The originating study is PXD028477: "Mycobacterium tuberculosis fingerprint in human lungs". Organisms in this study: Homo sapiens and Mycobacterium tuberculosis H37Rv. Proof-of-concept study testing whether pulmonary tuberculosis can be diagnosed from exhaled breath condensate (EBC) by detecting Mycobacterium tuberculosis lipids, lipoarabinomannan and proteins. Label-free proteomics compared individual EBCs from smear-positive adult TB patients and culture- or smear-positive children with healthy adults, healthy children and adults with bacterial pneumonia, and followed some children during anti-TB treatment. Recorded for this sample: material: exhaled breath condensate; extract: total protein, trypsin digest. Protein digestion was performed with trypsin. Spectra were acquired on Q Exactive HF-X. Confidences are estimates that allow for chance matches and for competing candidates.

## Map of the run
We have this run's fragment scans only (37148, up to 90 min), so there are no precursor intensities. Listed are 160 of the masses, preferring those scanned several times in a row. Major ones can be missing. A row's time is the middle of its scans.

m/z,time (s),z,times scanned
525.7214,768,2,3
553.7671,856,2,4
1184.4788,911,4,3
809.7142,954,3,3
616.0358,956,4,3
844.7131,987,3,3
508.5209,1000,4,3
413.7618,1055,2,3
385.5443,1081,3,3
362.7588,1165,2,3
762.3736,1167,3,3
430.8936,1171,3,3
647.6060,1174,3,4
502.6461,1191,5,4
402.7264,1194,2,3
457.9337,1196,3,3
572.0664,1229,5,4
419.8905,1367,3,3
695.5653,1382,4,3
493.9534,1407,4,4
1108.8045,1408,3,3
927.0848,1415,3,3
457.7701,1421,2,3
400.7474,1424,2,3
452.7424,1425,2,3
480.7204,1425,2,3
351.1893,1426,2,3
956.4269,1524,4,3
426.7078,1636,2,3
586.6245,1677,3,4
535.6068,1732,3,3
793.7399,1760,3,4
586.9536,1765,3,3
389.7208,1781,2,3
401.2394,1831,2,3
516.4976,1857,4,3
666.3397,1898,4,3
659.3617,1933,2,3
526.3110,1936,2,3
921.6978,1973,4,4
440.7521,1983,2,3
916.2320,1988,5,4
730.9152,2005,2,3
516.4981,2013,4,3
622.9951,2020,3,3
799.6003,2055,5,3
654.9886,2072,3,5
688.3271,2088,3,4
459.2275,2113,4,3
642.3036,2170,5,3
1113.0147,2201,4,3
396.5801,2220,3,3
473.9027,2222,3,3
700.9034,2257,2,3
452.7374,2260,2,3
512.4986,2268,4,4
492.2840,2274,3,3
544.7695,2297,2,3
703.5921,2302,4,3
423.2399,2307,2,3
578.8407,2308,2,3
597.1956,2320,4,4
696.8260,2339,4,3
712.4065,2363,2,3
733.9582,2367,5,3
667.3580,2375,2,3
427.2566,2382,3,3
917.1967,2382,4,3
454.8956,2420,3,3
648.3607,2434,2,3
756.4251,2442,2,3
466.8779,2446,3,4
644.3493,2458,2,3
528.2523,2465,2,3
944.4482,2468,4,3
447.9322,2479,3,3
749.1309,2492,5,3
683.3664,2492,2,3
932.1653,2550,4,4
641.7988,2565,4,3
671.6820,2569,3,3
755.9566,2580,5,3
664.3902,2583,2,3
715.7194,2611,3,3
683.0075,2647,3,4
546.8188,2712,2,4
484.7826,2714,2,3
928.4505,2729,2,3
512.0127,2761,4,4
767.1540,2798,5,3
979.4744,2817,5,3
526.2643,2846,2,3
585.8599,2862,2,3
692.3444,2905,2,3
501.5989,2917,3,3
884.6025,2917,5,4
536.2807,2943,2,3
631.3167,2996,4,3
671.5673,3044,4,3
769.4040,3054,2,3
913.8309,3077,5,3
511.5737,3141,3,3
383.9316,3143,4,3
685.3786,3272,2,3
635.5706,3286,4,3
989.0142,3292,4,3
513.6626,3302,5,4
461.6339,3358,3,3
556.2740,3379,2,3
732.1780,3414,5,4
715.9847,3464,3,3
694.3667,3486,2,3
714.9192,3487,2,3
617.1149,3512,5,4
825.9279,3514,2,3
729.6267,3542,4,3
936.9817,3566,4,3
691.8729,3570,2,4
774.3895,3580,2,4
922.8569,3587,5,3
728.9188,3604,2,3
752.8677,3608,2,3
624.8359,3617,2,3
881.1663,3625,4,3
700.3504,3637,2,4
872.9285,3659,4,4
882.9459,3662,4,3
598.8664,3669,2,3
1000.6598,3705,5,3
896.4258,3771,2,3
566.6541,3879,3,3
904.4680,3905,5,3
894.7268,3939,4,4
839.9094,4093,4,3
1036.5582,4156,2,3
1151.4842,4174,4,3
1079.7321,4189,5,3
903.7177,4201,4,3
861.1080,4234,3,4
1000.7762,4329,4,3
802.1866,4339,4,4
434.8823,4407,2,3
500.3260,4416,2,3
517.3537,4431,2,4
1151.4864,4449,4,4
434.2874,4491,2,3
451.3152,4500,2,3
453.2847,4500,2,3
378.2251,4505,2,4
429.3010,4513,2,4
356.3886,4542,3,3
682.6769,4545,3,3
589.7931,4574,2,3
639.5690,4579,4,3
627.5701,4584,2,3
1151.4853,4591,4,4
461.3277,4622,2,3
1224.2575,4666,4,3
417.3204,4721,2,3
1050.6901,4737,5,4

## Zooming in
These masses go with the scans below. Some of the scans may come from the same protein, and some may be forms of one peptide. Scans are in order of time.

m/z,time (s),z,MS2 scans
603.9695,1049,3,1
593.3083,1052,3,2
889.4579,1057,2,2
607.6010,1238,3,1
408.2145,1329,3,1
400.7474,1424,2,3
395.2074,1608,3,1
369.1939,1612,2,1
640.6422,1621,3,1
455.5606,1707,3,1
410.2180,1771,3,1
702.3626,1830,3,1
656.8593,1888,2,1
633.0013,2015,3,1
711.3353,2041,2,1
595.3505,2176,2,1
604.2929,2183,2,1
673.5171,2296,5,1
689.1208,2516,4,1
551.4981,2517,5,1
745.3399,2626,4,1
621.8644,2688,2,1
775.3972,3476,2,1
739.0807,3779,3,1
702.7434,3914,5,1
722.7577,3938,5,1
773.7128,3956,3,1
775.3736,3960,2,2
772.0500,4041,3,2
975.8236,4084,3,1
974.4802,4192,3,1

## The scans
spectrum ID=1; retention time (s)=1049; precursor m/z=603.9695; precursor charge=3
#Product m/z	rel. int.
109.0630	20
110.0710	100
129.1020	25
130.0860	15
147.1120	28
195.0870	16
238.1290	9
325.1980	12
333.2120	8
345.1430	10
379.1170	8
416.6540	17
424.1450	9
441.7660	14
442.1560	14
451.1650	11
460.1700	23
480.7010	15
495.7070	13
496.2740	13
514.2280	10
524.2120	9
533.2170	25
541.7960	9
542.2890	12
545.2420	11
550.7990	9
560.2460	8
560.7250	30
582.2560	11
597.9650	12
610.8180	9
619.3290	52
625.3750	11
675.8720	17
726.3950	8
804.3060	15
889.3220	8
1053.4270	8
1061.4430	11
Fragment ions:
625.38 y5
441.77 y7^2+
550.80 y8^2+
619.33 y9^2+
675.87 y10^2+
726.40 y11^2+
460.17 b4
541.80 y8-H2O^2+
542.29 y8-NH3^2+
610.82 y9-NH3^2+
442.16 b4-H2O
597.97 parent-H2O^3+
110.07 immonium H
Best candidate: EDNTIHW[Dioxidation]TRPQKPR
Reliability: possible, 40%

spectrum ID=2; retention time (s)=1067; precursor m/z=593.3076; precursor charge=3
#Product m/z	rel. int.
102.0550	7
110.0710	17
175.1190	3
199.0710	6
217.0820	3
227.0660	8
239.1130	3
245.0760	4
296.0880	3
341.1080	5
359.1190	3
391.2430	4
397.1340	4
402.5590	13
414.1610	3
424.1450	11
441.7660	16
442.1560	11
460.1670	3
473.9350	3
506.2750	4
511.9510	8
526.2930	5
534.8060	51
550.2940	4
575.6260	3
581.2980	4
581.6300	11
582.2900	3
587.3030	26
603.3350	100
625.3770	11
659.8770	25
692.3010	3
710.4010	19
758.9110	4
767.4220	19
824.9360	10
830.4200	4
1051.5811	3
Fragment ions:
175.12 y1
625.38 y5
391.24 y6^2+
441.77 y7^2+
534.81 y8^2+
603.34 y9^2+
659.88 y10^2+
710.40 y11^2+
473.94 y11^3+
767.42 y12^2+
511.95 y12^3+
824.94 y13^2+
550.29 y13^3+
245.08 b2
359.12 b3
460.17 b4
1051.58 y8-NH3
526.29 y8-NH3^2+
758.91 y12-NH3^2+
227.07 b2-H2O
341.11 b3-H2O
442.16 b4-H2O
692.30 b6-H2O
102.06 a1
217.08 a2
587.30 parent-H2O^3+
110.07 immonium H
Best candidate: EDNTIHWTRPQKPR
Reliability: confident, 99%

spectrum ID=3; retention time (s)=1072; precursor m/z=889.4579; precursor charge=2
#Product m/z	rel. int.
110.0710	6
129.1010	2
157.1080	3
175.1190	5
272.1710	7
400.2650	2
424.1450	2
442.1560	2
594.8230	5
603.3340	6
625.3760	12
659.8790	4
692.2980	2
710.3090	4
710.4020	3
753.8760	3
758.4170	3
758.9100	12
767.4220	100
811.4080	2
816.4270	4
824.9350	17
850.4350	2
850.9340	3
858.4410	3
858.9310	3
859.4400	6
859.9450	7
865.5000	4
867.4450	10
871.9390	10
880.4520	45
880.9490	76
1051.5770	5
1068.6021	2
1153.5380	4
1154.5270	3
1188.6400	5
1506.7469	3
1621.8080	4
The same neutral mass as scan 2, at another charge and at about the same time. Shared peaks include scan 2's y1, y5, y9^2+, y10^2+, y11^2+, y12^2+ and y13^2+.
Fragment ions:
175.12 y1
272.17 y2
400.27 y3
625.38 y5
1068.60 y8
603.33 y9^2+
659.88 y10^2+
710.40 y11^2+
767.42 y12^2+
824.94 y13^2+
710.31 b6
1153.54 b9
1506.75 b12
753.88 b12^2+
157.11 y1-H2O
865.50 y7-NH3
1051.58 y8-NH3
1188.64 y9-NH3
594.82 y9-NH3^2+
758.42 y12-H2O^2+
758.91 y12-NH3^2+
816.43 y13-NH3^2+
442.16 b4-H2O
692.30 b6-H2O
880.45 parent-H2O^2+
880.95 parent-NH3^2+
110.07 immonium H
Best candidate: EDNTIHWTRPQKPR
Reliability: confident, 99%

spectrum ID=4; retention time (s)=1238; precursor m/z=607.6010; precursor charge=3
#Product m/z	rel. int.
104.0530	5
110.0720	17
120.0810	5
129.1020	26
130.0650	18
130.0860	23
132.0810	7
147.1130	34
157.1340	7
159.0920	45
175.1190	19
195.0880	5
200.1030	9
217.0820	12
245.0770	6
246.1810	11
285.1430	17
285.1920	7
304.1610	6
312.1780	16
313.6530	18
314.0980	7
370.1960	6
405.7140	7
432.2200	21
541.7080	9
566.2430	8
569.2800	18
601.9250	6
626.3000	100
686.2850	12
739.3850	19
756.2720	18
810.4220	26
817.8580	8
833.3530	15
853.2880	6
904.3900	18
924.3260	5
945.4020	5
Fragment ions:
175.12 y1
304.16 y2
432.22 y3
569.28 y4
285.14 y4^2+
626.30 y5
313.65 y5^2+
739.39 y6
370.20 y6^2+
810.42 y7
405.71 y7^2+
245.08 b2
541.71 b9^2+
686.29 b12-H2O^2+
217.08 a2
601.93 parent-NH3^3+
195.09 internal-GH
104.05 immonium M
110.07 immonium H
159.09 immonium W
Best candidate: DECM[Oxidation]VKWCAIGHQER
Reliability: likely, 75%
Alternative assignments: DECMVKW[Oxidation]CAIGHQER - unlikely, 25%
Localization is not certain.

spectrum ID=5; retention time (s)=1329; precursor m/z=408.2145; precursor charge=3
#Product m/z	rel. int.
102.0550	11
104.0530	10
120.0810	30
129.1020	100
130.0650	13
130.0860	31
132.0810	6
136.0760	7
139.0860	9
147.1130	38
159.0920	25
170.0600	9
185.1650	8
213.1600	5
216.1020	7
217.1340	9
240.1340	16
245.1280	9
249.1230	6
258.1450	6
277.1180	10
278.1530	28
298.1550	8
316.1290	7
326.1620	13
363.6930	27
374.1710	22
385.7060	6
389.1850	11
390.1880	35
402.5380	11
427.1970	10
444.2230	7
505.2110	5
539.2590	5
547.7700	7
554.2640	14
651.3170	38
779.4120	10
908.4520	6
Fragment ions:
147.11 y1
278.15 y2
554.26 y4
651.32 y5
326.16 y5^2+
779.41 y6
908.45 y7
547.77 y8^2+
444.22 b3
129.10 y1-H2O
130.09 y1-NH3
389.19 y3-H2O
539.26 y8-NH3^2+
298.16 b2-NH3
427.20 b3-NH3
402.54 parent-NH3^3+
217.13 internal-PF-CO
240.13 internal-EK-H2O
245.13 internal-PF
249.12 internal-FE-CO
258.15 internal-EK
277.12 internal-FE
316.13 internal-WE
374.17 internal-PFE
505.21 internal-PFEM
102.06 immonium E
104.05 immonium M
120.08 immonium F
159.09 immonium W
Best candidate: KWEKPFEMK
Reliability: confident, 99%

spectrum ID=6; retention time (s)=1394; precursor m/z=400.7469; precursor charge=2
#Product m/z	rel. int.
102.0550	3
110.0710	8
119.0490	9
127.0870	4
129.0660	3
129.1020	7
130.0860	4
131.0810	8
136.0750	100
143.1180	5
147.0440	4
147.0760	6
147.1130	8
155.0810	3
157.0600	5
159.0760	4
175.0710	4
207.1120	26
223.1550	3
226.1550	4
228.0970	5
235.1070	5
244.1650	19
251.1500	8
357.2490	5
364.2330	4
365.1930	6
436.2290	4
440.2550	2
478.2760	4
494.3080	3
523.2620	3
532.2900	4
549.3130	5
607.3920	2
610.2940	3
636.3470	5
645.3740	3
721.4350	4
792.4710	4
Fragment ions:
147.11 y1
129.10 y1-H2O
130.09 y1-NH3
143.12 a2
102.06 immonium E
Best candidate: AVQLLEK
Reliability: unlikely, 20%
Alternative assignments: KDVTLPK - unlikely, 10%
Different peptides fit this precursor.

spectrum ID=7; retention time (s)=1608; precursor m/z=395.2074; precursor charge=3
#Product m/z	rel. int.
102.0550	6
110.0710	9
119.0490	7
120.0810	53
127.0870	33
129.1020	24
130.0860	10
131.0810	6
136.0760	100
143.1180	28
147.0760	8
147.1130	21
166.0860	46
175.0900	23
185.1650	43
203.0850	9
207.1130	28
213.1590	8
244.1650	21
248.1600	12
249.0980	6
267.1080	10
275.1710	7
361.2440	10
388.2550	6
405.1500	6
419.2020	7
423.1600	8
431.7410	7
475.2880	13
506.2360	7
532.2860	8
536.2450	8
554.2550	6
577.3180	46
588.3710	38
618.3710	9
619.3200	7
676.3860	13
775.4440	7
Fragment ions:
147.11 y1
244.17 y2
775.44 y7
431.74 y8^2+
129.10 y1-H2O
130.09 y1-NH3
207.11 a2
419.20 internal-AN[Ammonia-loss]LH
110.07 immonium H
136.08 immonium Y
Best candidate: YASSAN[Ammonia-loss]LHLPK
Reliability: unlikely, 35%

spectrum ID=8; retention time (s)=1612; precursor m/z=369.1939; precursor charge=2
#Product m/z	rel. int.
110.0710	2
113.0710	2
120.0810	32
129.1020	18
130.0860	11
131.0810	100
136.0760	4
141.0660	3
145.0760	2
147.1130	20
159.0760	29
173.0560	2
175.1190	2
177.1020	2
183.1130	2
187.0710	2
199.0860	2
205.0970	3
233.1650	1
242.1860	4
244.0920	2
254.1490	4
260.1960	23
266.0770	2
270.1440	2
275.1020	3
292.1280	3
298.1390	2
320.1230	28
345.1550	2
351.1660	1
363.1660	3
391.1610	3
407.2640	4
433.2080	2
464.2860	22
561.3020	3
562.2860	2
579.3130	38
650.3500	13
Fragment ions:
147.11 y1
260.20 y2
407.26 y3
464.29 y4
579.31 y5
650.35 y6
159.08 b2
129.10 y1-H2O
130.09 y1-NH3
242.19 y2-H2O
561.30 y5-H2O
562.29 y5-NH3
141.07 b2-H2O
131.08 a2
173.06 internal-DG
177.10 internal-GF-CO
187.07 internal-AD
205.10 internal-GF
244.09 internal-ADG
320.12 internal-DGF
391.16 internal-ADGF
433.21 internal-DGFL
120.08 immonium F
Best candidate: SADGFLK
Reliability: confident, 99%

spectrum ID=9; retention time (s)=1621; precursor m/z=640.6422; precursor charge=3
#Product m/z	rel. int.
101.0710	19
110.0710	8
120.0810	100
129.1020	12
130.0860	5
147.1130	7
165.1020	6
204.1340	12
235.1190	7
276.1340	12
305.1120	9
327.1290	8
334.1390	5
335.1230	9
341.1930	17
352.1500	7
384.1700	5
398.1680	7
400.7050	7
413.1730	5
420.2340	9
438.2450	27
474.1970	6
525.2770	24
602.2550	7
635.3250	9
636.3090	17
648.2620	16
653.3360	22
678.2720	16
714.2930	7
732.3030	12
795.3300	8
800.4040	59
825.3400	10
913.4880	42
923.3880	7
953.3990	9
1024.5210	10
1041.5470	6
Fragment ions:
147.11 y1
204.13 y2
341.19 y3
438.25 y4
525.28 y5
653.34 y6
800.40 y7
400.71 y7^2+
913.49 y8
1041.55 y9
732.30 b5
129.10 y1-H2O
130.09 y1-NH3
420.23 y4-H2O
635.33 y6-H2O
636.31 y6-NH3
1024.52 y9-NH3
714.29 b5-H2O
235.12 internal-PH
276.13 internal-FQ
327.13 internal-PDN
474.20 internal-PDNF
602.26 internal-PDNFQ
101.07 immonium Q
110.07 immonium H
120.08 immonium F
Best candidate: DK[Hex]PDNFQLFQSPHGK
Reliability: probable, 85%

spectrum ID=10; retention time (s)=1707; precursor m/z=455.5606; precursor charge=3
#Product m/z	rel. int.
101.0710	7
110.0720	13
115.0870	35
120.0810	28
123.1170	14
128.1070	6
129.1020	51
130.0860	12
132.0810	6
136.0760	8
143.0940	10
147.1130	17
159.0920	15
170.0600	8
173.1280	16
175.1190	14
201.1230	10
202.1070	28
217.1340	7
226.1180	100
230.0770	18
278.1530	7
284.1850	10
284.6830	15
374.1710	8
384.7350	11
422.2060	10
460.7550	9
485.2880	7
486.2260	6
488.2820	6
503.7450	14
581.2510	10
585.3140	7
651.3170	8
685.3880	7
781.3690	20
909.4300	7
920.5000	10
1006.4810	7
Fragment ions:
175.12 y1
581.25 y4
781.37 y6
909.43 y7
1006.48 y8
503.75 y8^2+
201.12 b2
173.13 a2
101.07 immonium Q
Best candidate: VTASPQSLC[Cysteinyl]ALR
Reliability: probable, 85%

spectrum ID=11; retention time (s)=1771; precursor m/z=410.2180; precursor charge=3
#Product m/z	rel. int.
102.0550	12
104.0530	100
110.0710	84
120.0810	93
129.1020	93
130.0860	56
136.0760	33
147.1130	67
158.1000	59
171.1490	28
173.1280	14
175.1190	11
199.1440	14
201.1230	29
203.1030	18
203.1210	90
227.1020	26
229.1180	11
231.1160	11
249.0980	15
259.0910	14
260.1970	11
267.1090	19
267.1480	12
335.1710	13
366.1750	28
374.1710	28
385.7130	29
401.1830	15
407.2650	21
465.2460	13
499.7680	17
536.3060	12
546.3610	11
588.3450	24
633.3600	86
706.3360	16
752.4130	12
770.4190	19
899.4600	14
Fragment ions:
147.11 y1
260.20 y2
407.27 y3
536.31 y4
633.36 y5
770.42 y6
385.71 y6^2+
899.46 y7
499.77 y8^2+
231.12 b2
129.10 y1-H2O
130.09 y1-NH3
752.41 y6-H2O
203.12 a2
171.15 internal-VV-CO
199.14 internal-VV
201.12 internal-VE-CO
227.10 internal-PE
229.12 internal-VE
249.10 internal-EH-H2O
267.11 internal-EH
366.18 internal-VEH
374.17 internal-PEF
465.25 internal-VVEH
102.06 immonium E
104.05 immonium M
110.07 immonium H
120.08 immonium F
Best candidate: MVVEHPEFLK
Reliability: confident, 99%

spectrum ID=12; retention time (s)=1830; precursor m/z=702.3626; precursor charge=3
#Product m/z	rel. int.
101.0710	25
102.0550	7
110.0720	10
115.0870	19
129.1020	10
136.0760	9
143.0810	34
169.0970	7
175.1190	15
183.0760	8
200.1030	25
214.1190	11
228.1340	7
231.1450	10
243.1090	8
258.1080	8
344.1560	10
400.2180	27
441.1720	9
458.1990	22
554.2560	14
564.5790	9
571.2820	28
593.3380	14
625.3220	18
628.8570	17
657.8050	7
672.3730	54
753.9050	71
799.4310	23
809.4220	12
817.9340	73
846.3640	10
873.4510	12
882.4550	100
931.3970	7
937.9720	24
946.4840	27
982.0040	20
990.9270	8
Fragment ions:
175.12 y1
593.34 y12^2+
628.86 y13^2+
672.37 y14^2+
753.91 y15^2+
817.93 y16^2+
882.46 y17^2+
946.48 y18^2+
982.00 y19^2+
143.08 b2
214.12 b3
809.42 y16-NH3^2+
873.45 y17-H2O^2+
937.97 y18-NH3^2+
115.09 a2
200.10 internal-AQ
258.11 internal-QE
101.07 immonium Q
102.06 immonium E
136.08 immonium Y
Best candidate: AAAQEQYSAAVARGESAGLVR
Reliability: probable, 90%

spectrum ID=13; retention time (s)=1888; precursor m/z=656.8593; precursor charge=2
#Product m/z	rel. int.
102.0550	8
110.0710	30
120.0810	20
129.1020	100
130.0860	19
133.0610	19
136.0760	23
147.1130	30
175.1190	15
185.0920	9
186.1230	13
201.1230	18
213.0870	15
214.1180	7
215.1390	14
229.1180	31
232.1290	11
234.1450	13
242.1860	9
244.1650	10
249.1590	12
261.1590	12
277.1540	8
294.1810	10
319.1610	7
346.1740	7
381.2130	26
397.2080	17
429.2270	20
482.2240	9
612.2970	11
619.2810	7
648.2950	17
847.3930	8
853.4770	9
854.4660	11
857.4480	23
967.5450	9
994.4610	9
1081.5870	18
Fragment ions:
133.06 y1
232.13 y2
346.17 y3
229.12 b2
854.47 b8
967.55 b9
1081.59 b10
214.12 y2-H2O
201.12 a2
102.06 immonium E
Best candidate: VELKPGETLNVN
Reliability: probable, 90%

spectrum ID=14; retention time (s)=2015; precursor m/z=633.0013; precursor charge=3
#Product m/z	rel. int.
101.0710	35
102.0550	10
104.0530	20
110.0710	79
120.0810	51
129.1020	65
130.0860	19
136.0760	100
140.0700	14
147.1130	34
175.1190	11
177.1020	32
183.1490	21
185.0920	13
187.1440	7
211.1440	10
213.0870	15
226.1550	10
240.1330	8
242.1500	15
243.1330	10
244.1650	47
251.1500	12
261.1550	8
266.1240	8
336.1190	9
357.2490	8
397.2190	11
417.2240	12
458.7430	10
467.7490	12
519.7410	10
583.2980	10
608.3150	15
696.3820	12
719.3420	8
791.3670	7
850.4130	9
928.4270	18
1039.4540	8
Fragment ions:
397.22 y3
608.32 y5
850.41 y7
583.30 b5
696.38 b6
417.22 b7^2+
467.75 b8^2+
242.15 y2-H2O
243.13 y2-NH3
719.34 y6-NH3
458.74 b8-H2O^2+
177.10 a2
101.07 immonium Q
110.07 immonium H
120.08 immonium F
Best candidate: GFQHLLHTLNQPNHQL
Reliability: probable, 90%

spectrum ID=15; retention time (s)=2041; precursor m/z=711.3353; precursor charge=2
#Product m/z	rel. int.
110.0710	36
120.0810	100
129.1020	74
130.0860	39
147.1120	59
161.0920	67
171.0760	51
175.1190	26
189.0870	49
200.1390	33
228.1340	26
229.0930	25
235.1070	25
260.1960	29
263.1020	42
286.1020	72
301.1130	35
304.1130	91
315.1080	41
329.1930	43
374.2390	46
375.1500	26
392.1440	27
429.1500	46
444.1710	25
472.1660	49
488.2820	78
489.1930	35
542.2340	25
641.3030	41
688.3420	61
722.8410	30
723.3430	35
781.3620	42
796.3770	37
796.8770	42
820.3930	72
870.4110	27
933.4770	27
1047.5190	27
Fragment ions:
147.11 y1
260.20 y2
374.24 y3
488.28 y4
820.39 y6
933.48 y7
1047.52 y8
189.09 b2
304.11 b3
375.15 b4
489.19 b5
129.10 y1-H2O
130.09 y1-NH3
171.08 b2-H2O
286.10 b3-H2O
472.17 b5-NH3
161.09 a2
200.14 internal-NI-CO
228.13 internal-NI
229.09 internal-NN
301.11 internal-DAN
Best candidate: TSDANINW[Dioxidation]NNLK
Reliability: probable, 90%

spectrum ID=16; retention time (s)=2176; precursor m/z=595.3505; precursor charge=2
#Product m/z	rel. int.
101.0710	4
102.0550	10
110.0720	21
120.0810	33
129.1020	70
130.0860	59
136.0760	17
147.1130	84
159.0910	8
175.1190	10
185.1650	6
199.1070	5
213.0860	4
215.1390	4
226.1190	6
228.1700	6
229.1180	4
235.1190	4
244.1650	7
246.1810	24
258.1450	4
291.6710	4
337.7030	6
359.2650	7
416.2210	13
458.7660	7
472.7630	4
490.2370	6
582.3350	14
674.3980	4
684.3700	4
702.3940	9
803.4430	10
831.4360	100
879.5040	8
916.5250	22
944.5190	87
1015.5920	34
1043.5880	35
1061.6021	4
Fragment ions:
147.11 y1
246.18 y2
359.27 y3
1061.60 y7
684.37 b4
831.44 b5
416.22 b5^2+
944.52 b6
472.76 b6^2+
1043.59 b7
129.10 y1-H2O
130.09 y1-NH3
228.17 y2-H2O
803.44 a5
916.53 a6
1015.59 a7
101.07 immonium Q
110.07 immonium H
120.08 immonium F
Best candidate: KK[Hex]QHFLVK
Reliability: possible, 50%
Alternative assignments: K[Hex]KQHLFVK - unlikely, 10%; KK[Hex]QHLFVK - unlikely, 10%

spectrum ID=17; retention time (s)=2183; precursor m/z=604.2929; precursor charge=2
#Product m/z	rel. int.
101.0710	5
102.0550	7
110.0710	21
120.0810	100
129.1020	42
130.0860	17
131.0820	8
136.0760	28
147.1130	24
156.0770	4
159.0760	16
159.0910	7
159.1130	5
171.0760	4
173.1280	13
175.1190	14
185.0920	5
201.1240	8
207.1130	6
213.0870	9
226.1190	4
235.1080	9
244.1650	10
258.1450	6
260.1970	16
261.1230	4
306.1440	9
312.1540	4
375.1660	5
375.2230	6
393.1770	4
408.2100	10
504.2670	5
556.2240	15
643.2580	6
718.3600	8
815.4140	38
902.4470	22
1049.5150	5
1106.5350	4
Fragment ions:
147.11 y1
260.20 y2
375.22 y3
504.27 y4
718.36 y6
815.41 y7
408.21 y7^2+
902.45 y8
1049.52 y9
1106.54 y10
159.08 b2
306.14 b3
393.18 b4
129.10 y1-H2O
130.09 y1-NH3
375.17 b4-H2O
131.08 a2
185.09 internal-SP
207.11 internal-FS-CO
213.09 internal-PD
235.11 internal-FS
312.15 internal-PDV
556.22 internal-PDVED
102.06 immonium E
120.08 immonium F
Best candidate: TGFSPDVEDLK
Reliability: confident, 99%

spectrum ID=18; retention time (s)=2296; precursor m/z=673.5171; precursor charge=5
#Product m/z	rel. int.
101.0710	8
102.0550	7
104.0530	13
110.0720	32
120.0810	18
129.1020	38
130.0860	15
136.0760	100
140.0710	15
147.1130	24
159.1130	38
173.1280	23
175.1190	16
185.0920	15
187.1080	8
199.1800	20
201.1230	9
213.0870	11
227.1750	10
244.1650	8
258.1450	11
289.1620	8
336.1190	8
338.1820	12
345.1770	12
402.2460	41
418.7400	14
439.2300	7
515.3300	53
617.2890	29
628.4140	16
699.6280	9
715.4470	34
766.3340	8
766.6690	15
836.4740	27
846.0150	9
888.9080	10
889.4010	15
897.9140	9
Fragment ions:
175.12 y1
289.16 y2
402.25 y3
515.33 y4
628.41 y5
715.45 y6
258.15 b3
129.10 a2
173.13 internal-LS-CO
199.18 internal-LI-CO
201.12 internal-LS
227.18 internal-LI
102.06 immonium E
104.05 immonium M
136.08 immonium Y
Best candidate: VGTRC[Carbamidomethyl]C[Carbamidomethyl]TKPESERM[Oxidation]PC[Cysteinyl]TEDYLSLILNR
Reliability: unlikely, 25%

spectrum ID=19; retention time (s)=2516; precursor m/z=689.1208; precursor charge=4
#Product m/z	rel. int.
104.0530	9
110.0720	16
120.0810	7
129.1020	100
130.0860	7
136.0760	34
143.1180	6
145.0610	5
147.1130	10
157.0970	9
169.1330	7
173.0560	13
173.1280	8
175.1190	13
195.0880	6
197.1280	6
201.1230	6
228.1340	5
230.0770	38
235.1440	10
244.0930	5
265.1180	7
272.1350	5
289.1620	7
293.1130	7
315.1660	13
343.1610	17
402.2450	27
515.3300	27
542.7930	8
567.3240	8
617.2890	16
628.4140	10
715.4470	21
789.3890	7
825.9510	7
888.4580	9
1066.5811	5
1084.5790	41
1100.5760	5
Fragment ions:
147.11 y1
789.39 y7
888.46 y8
1084.58 y10
542.79 y10^2+
825.95 y15^2+
173.06 b2
230.08 b3
343.16 b4
129.10 y1-H2O
130.09 y1-NH3
145.06 a2
315.17 a4
228.13 internal-GGL
567.32 internal-PNNLK
110.07 immonium H
120.08 immonium F
136.08 immonium Y
Best candidate: DGGLVYEAGLKPNNLKPVVAEFHGTK
Reliability: probable, 90%

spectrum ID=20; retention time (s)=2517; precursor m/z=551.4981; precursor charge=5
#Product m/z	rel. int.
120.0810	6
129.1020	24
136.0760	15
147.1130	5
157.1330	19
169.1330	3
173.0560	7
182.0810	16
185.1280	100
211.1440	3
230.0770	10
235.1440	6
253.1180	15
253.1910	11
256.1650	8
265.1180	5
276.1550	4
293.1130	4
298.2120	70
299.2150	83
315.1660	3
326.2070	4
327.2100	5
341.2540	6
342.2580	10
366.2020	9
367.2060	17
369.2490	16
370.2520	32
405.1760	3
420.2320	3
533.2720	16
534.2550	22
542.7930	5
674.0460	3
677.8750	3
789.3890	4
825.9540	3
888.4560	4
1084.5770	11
Same neutral mass as scan 19, in a different charge state and at about the same time. Shared peaks include that scan's b2, b3, y1, y7, y8, y10, y10^2+ and y15^2+.
Fragment ions:
147.11 y1
789.39 y7
888.46 y8
1084.58 y10
542.79 y10^2+
825.95 y15^2+
674.05 y19^3+
173.06 b2
230.08 b3
129.10 y1-H2O
120.08 immonium F
136.08 immonium Y
Best candidate: DGGLVYEAGLKPNNLKPVVAEFHGTK
Reliability: probable, 90%

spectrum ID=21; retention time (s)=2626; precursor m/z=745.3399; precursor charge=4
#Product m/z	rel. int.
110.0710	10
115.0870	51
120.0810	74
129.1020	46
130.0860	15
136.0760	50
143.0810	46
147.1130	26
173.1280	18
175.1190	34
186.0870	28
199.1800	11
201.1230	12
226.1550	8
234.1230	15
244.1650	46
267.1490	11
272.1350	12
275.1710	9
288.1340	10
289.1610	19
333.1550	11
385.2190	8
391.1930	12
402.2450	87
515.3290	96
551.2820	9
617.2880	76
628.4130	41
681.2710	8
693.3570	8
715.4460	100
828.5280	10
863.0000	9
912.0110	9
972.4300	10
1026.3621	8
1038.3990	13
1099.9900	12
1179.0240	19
Fragment ions: nothing assigned
Best candidate: no confident match

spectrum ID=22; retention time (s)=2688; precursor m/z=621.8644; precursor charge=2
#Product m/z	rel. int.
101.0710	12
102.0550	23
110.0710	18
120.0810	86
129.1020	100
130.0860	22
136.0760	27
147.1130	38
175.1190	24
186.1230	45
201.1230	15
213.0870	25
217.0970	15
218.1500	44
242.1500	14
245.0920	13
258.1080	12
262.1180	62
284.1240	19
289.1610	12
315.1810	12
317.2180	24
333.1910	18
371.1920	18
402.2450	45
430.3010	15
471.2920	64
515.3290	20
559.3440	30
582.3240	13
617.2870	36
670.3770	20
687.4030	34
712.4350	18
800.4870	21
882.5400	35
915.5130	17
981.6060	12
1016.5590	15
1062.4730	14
Fragment ions:
147.11 y1
317.22 y3
471.29 y5
712.44 y7
882.54 y9
981.61 y10
262.12 b2
129.10 y1-H2O
130.09 y1-NH3
582.32 y6-NH3
245.09 b2-NH3
333.19 a3
101.07 immonium Q
120.08 immonium F
Best candidate: FNVGLIQPGAVK
Reliability: confident, 99%

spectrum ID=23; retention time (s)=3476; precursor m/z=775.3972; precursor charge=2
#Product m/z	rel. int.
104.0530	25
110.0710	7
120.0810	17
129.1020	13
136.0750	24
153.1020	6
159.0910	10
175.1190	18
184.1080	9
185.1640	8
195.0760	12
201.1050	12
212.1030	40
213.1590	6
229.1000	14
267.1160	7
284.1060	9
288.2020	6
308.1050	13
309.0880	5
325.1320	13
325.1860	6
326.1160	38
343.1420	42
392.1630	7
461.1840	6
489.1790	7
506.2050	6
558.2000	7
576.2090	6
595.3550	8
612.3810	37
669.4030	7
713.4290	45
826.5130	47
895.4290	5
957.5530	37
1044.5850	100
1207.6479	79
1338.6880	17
Fragment ions:
175.12 y1
288.20 y2
612.38 y5
713.43 y6
826.51 y7
957.55 y8
1044.59 y9
1207.65 y10
1338.69 y11
212.10 b2
343.14 b3
506.21 b4
595.36 y5-NH3
195.08 b2-NH3
325.13 b3-H2O
326.12 b3-NH3
489.18 b4-NH3
576.21 b5-NH3
184.11 a2
201.11 internal-PM-CO
229.10 internal-PM
325.19 internal-PNI
392.16 internal-PMY
104.05 immonium M
136.08 immonium Y
Best candidate: NPMYSMITPNILR
Reliability: confident, 99%

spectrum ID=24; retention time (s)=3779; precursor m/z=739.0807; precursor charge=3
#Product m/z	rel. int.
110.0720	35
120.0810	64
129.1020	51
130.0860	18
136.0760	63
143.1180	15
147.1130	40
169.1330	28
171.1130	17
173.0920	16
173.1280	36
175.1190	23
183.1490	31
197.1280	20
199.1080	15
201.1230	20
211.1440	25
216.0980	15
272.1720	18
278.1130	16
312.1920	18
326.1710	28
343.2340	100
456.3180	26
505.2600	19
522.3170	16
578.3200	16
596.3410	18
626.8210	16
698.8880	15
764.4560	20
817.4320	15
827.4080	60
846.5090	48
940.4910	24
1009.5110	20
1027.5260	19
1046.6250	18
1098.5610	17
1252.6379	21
Fragment ions:
147.11 y1
343.23 y3
456.32 y4
846.51 y7
1046.63 y9
201.12 b3^2+
827.41 b7
940.49 b8
1027.53 b9
1098.56 b10
129.10 y1-H2O
130.09 y1-NH3
1009.51 b9-H2O
505.26 b9-H2O^2+
1252.64 b12-H2O
626.82 b12-H2O^2+
169.13 internal-PV-CO
173.09 internal-AT
183.15 internal-LP-CO
197.13 internal-PV
211.14 internal-LP
278.11 internal-YN
136.08 immonium Y
Best candidate: LMRPEAELSAATVYNLLPVK
Reliability: confident, 99%

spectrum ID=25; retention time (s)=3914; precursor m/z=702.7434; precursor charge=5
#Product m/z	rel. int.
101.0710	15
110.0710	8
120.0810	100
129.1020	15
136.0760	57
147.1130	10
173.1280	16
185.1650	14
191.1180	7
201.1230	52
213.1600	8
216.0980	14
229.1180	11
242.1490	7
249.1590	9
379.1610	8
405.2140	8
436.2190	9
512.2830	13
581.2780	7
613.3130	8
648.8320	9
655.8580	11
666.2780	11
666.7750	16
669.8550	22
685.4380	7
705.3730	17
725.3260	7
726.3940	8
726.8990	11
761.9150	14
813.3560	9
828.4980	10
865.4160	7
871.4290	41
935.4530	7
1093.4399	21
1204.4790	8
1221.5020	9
Fragment ions:
147.11 y1
512.28 y4
871.43 y7
436.22 y7^2+
1093.44 y8
1221.50 y9
813.36 y12^2+
229.12 b2
613.31 b11^2+
669.86 b12^2+
726.39 b13^2+
761.92 b14^2+
129.10 y1-H2O
1204.48 y9-NH3
666.28 y10-H2O^2+
666.78 y10-NH3^2+
201.12 a2
185.17 internal-LV-CO
213.16 internal-LV
216.10 internal-SQ
242.15 internal-LQ
379.16 internal-SQY
405.21 internal-QYL
725.33 internal-PFDEHV
101.07 immonium Q
110.07 immonium H
120.08 immonium F
136.08 immonium Y
726.90 b13^2+ 13C
Best candidate: DLGEEHFKGLVLIAFSQYLQQC[Cysteinyl]PFDEHVK
Reliability: possible, 40%

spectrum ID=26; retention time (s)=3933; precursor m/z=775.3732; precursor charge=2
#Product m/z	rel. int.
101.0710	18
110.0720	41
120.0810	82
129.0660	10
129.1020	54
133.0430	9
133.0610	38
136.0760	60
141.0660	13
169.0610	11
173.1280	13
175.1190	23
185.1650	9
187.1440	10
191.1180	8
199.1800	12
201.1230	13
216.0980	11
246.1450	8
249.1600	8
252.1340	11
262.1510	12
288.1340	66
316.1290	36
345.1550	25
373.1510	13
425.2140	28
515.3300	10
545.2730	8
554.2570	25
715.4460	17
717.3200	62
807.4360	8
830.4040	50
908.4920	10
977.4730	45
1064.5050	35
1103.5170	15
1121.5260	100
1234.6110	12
Fragment ions:
175.12 y1
262.15 y2
425.21 y3
554.26 y4
717.32 y5
830.40 y6
977.47 y7
1064.51 y8
1121.53 y9
1234.61 y10
169.06 b2
316.13 b3
1103.52 y9-H2O
141.07 a2
288.13 a3
120.08 immonium F
136.08 immonium Y
Best candidate: D[Dehydrated]AFLGSFLYEYSR
Reliability: probable, 85%

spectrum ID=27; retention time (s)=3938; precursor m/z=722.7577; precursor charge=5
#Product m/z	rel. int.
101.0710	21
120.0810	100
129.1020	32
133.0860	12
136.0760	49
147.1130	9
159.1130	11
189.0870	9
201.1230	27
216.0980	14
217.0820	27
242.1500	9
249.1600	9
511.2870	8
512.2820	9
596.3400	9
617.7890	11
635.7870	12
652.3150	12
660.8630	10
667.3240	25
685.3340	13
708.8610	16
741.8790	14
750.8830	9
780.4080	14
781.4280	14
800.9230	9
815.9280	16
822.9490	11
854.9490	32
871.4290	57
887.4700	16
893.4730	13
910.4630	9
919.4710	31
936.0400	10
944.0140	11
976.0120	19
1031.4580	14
Fragment ions:
147.11 y1
512.28 y4
871.43 y7
1031.46 y8
750.88 b12^2+
129.10 y1-H2O
635.79 y10-NH3^2+
685.33 b11-H2O^2+
741.88 b12-H2O^2+
201.12 a2
216.10 internal-SQ
242.15 internal-LQ
101.07 immonium Q
120.08 immonium F
136.08 immonium Y
Best candidate: DLGEEHFK[Hex]GLVLIAFSQYLQQC[Carbamidomethyl]PFDEHVK
Reliability: unlikely, 30%

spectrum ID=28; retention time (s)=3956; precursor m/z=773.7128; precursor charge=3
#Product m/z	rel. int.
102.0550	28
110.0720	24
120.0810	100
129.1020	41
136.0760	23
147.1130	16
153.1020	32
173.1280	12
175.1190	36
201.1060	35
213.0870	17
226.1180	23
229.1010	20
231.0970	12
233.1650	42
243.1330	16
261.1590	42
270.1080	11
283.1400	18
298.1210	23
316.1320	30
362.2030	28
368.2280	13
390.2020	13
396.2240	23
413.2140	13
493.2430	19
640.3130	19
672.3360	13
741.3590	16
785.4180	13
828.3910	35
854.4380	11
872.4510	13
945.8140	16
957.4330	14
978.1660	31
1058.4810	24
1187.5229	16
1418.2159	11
Fragment ions:
147.11 y1
362.20 y3
493.24 y4
640.31 y5
741.36 y6
828.39 y7
957.43 y8
1058.48 y9
1187.52 y10
261.16 b2
390.20 b3
672.34 b6
785.42 b7
872.45 b8
129.10 y1-H2O
854.44 b8-H2O
233.17 a2
213.09 internal-ET-H2O
226.12 internal-PQ
231.10 internal-ET
243.13 internal-LE
283.14 internal-PQG
396.22 internal-PQGI
102.06 immonium E
120.08 immonium F
Best candidate: IFEPQGISFLETESTFMTNK
Reliability: confident, 99%

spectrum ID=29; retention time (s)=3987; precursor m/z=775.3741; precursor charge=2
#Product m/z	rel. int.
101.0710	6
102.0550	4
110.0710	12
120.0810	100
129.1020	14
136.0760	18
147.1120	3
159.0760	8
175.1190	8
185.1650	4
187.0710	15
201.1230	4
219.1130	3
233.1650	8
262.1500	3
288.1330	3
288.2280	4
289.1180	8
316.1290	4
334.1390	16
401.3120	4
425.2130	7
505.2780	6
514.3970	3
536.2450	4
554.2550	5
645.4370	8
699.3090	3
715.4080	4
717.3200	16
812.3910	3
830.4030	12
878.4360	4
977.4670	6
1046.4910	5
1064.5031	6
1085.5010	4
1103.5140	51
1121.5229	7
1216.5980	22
Fragment ions: nothing assigned
Best candidate: unknown

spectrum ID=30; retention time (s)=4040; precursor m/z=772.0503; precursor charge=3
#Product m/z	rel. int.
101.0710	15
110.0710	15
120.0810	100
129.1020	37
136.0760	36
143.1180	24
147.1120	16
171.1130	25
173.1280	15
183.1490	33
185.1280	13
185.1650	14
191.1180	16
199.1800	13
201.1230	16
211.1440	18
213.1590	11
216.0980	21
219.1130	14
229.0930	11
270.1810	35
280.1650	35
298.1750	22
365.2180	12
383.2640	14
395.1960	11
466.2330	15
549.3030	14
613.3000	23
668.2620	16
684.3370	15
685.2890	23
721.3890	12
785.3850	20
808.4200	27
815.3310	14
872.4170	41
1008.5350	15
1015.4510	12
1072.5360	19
Fragment ions:
147.11 y1
395.20 y3
466.23 y4
613.30 y5
684.34 y6
785.39 y7
872.42 y8
1072.54 y10
229.09 b2
685.29 b6
129.10 y1-H2O
549.30 y5-CH4SO
721.39 y7-CH4SO
808.42 y8-CH4SO
1008.54 y10-CH4SO
668.26 b6-NH3
815.33 b7-NH3
1015.45 b9-NH3
280.17 internal-LSP-H2O
298.18 internal-LSP
120.08 immonium F
Best candidate: NNNDNIFLSPLSISTAFAM[Oxidation]TK
Reliability: confident, 99%

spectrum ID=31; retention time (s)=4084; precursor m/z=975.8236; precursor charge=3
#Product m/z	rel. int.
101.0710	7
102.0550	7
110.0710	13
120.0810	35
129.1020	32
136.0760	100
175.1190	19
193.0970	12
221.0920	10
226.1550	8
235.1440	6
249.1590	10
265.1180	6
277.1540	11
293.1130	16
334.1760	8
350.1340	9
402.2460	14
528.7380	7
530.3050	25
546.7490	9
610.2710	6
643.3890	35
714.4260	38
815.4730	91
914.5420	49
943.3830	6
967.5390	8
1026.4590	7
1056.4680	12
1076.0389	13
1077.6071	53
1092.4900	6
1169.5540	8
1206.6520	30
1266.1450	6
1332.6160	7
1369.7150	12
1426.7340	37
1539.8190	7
Fragment ions:
175.12 y1
402.25 y3
530.31 y4
643.39 y5
714.43 y6
815.47 y7
914.54 y8
1077.61 y9
1206.65 y10
1369.72 y11
1426.73 y12
1539.82 y13
1092.49 b8-H2O
546.75 b8-H2O^2+
193.10 internal-GY-CO
221.09 internal-GY
249.16 internal-LY-CO
265.12 internal-YE-CO
277.15 internal-LY
293.11 internal-YE
334.18 internal-YLG
350.13 internal-GYE
101.07 immonium Q
102.06 immonium E
120.08 immonium F
136.08 immonium Y
Best candidate: IPSK[Hex]MDFELYLGYEYVTALQNLR
Reliability: probable, 90%

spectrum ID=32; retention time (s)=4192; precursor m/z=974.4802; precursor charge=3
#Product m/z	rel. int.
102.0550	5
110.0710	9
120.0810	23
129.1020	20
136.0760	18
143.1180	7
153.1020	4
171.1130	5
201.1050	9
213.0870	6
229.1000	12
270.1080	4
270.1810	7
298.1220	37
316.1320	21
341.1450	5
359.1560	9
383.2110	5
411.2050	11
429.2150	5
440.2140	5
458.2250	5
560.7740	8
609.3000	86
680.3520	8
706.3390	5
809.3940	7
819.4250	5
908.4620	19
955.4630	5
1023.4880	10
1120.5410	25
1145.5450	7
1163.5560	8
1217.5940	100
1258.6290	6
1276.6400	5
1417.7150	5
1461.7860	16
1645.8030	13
Fragment ions:
680.35 y5
809.39 y6
908.46 y7
1023.49 y8
1120.54 y9
560.77 y9^2+
1217.59 y10
609.30 y10^2+
1417.72 y12
1645.80 y14
359.16 b4
458.23 b5
1163.56 b12
1276.64 b13
270.11 b3-H2O
341.15 b4-H2O
440.21 b5-H2O
1145.55 b12-H2O
1258.63 b13-H2O
143.12 internal-AV-CO
171.11 internal-AV
201.11 internal-PM-CO
213.09 internal-PD
229.10 internal-PM
298.12 internal-PMS-H2O
316.13 internal-PMS
429.22 internal-IPMS
102.06 immonium E
120.08 immonium F
Best candidate: GTEAVGSTFLEAIPMSLPPDVEFNRPF
Reliability: probable, 90%

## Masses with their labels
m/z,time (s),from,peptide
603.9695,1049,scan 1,EDNTIHW[Dioxidation]TRPQKPR (only a guess)
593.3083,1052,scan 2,EDNTIHWTRPQKPR
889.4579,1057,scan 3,EDNTIHWTRPQKPR
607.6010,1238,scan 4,DECM[Oxidation]VKWCAIGHQER (site uncertain)
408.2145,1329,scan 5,KWEKPFEMK
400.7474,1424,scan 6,AVQLLEK (only a guess)
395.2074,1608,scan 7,YASSAN[Ammonia-loss]LHLPK (only a guess)
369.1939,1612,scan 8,SADGFLK
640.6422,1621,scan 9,DK[Hex]PDNFQLFQSPHGK
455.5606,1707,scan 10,VTASPQSLC[Cysteinyl]ALR
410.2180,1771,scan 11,MVVEHPEFLK
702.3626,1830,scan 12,AAAQEQYSAAVARGESAGLVR
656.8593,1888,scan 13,VELKPGETLNVN
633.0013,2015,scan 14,GFQHLLHTLNQPNHQL
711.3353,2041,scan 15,TSDANINW[Dioxidation]NNLK
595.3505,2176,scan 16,KK[Hex]QHFLVK (uncertain)
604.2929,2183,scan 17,TGFSPDVEDLK
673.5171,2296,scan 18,VGTRC[Carbamidomethyl]C[Carbamidomethyl]TKPESERM[Oxidation]PC[Cysteinyl]TEDYLSLILNR (only a guess)
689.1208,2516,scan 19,DGGLVYEAGLKPNNLKPVVAEFHGTK
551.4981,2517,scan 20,DGGLVYEAGLKPNNLKPVVAEFHGTK
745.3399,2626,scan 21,unknown
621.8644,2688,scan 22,FNVGLIQPGAVK
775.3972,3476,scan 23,NPMYSMITPNILR
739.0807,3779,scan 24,LMRPEAELSAATVYNLLPVK
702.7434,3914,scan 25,DLGEEHFKGLVLIAFSQYLQQC[Cysteinyl]PFDEHVK (only a guess)
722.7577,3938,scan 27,DLGEEHFK[Hex]GLVLIAFSQYLQQC[Carbamidomethyl]PFDEHVK (only a guess)
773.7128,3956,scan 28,IFEPQGISFLETESTFMTNK
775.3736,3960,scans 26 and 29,D[Dehydrated]AFLGSFLYEYSR
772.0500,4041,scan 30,NNNDNIFLSPLSISTAFAM[Oxidation]TK
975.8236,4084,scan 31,IPSK[Hex]MDFELYLGYEYVTALQNLR
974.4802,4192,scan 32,GTEAVGSTFLEAIPMSLPPDVEFNRPF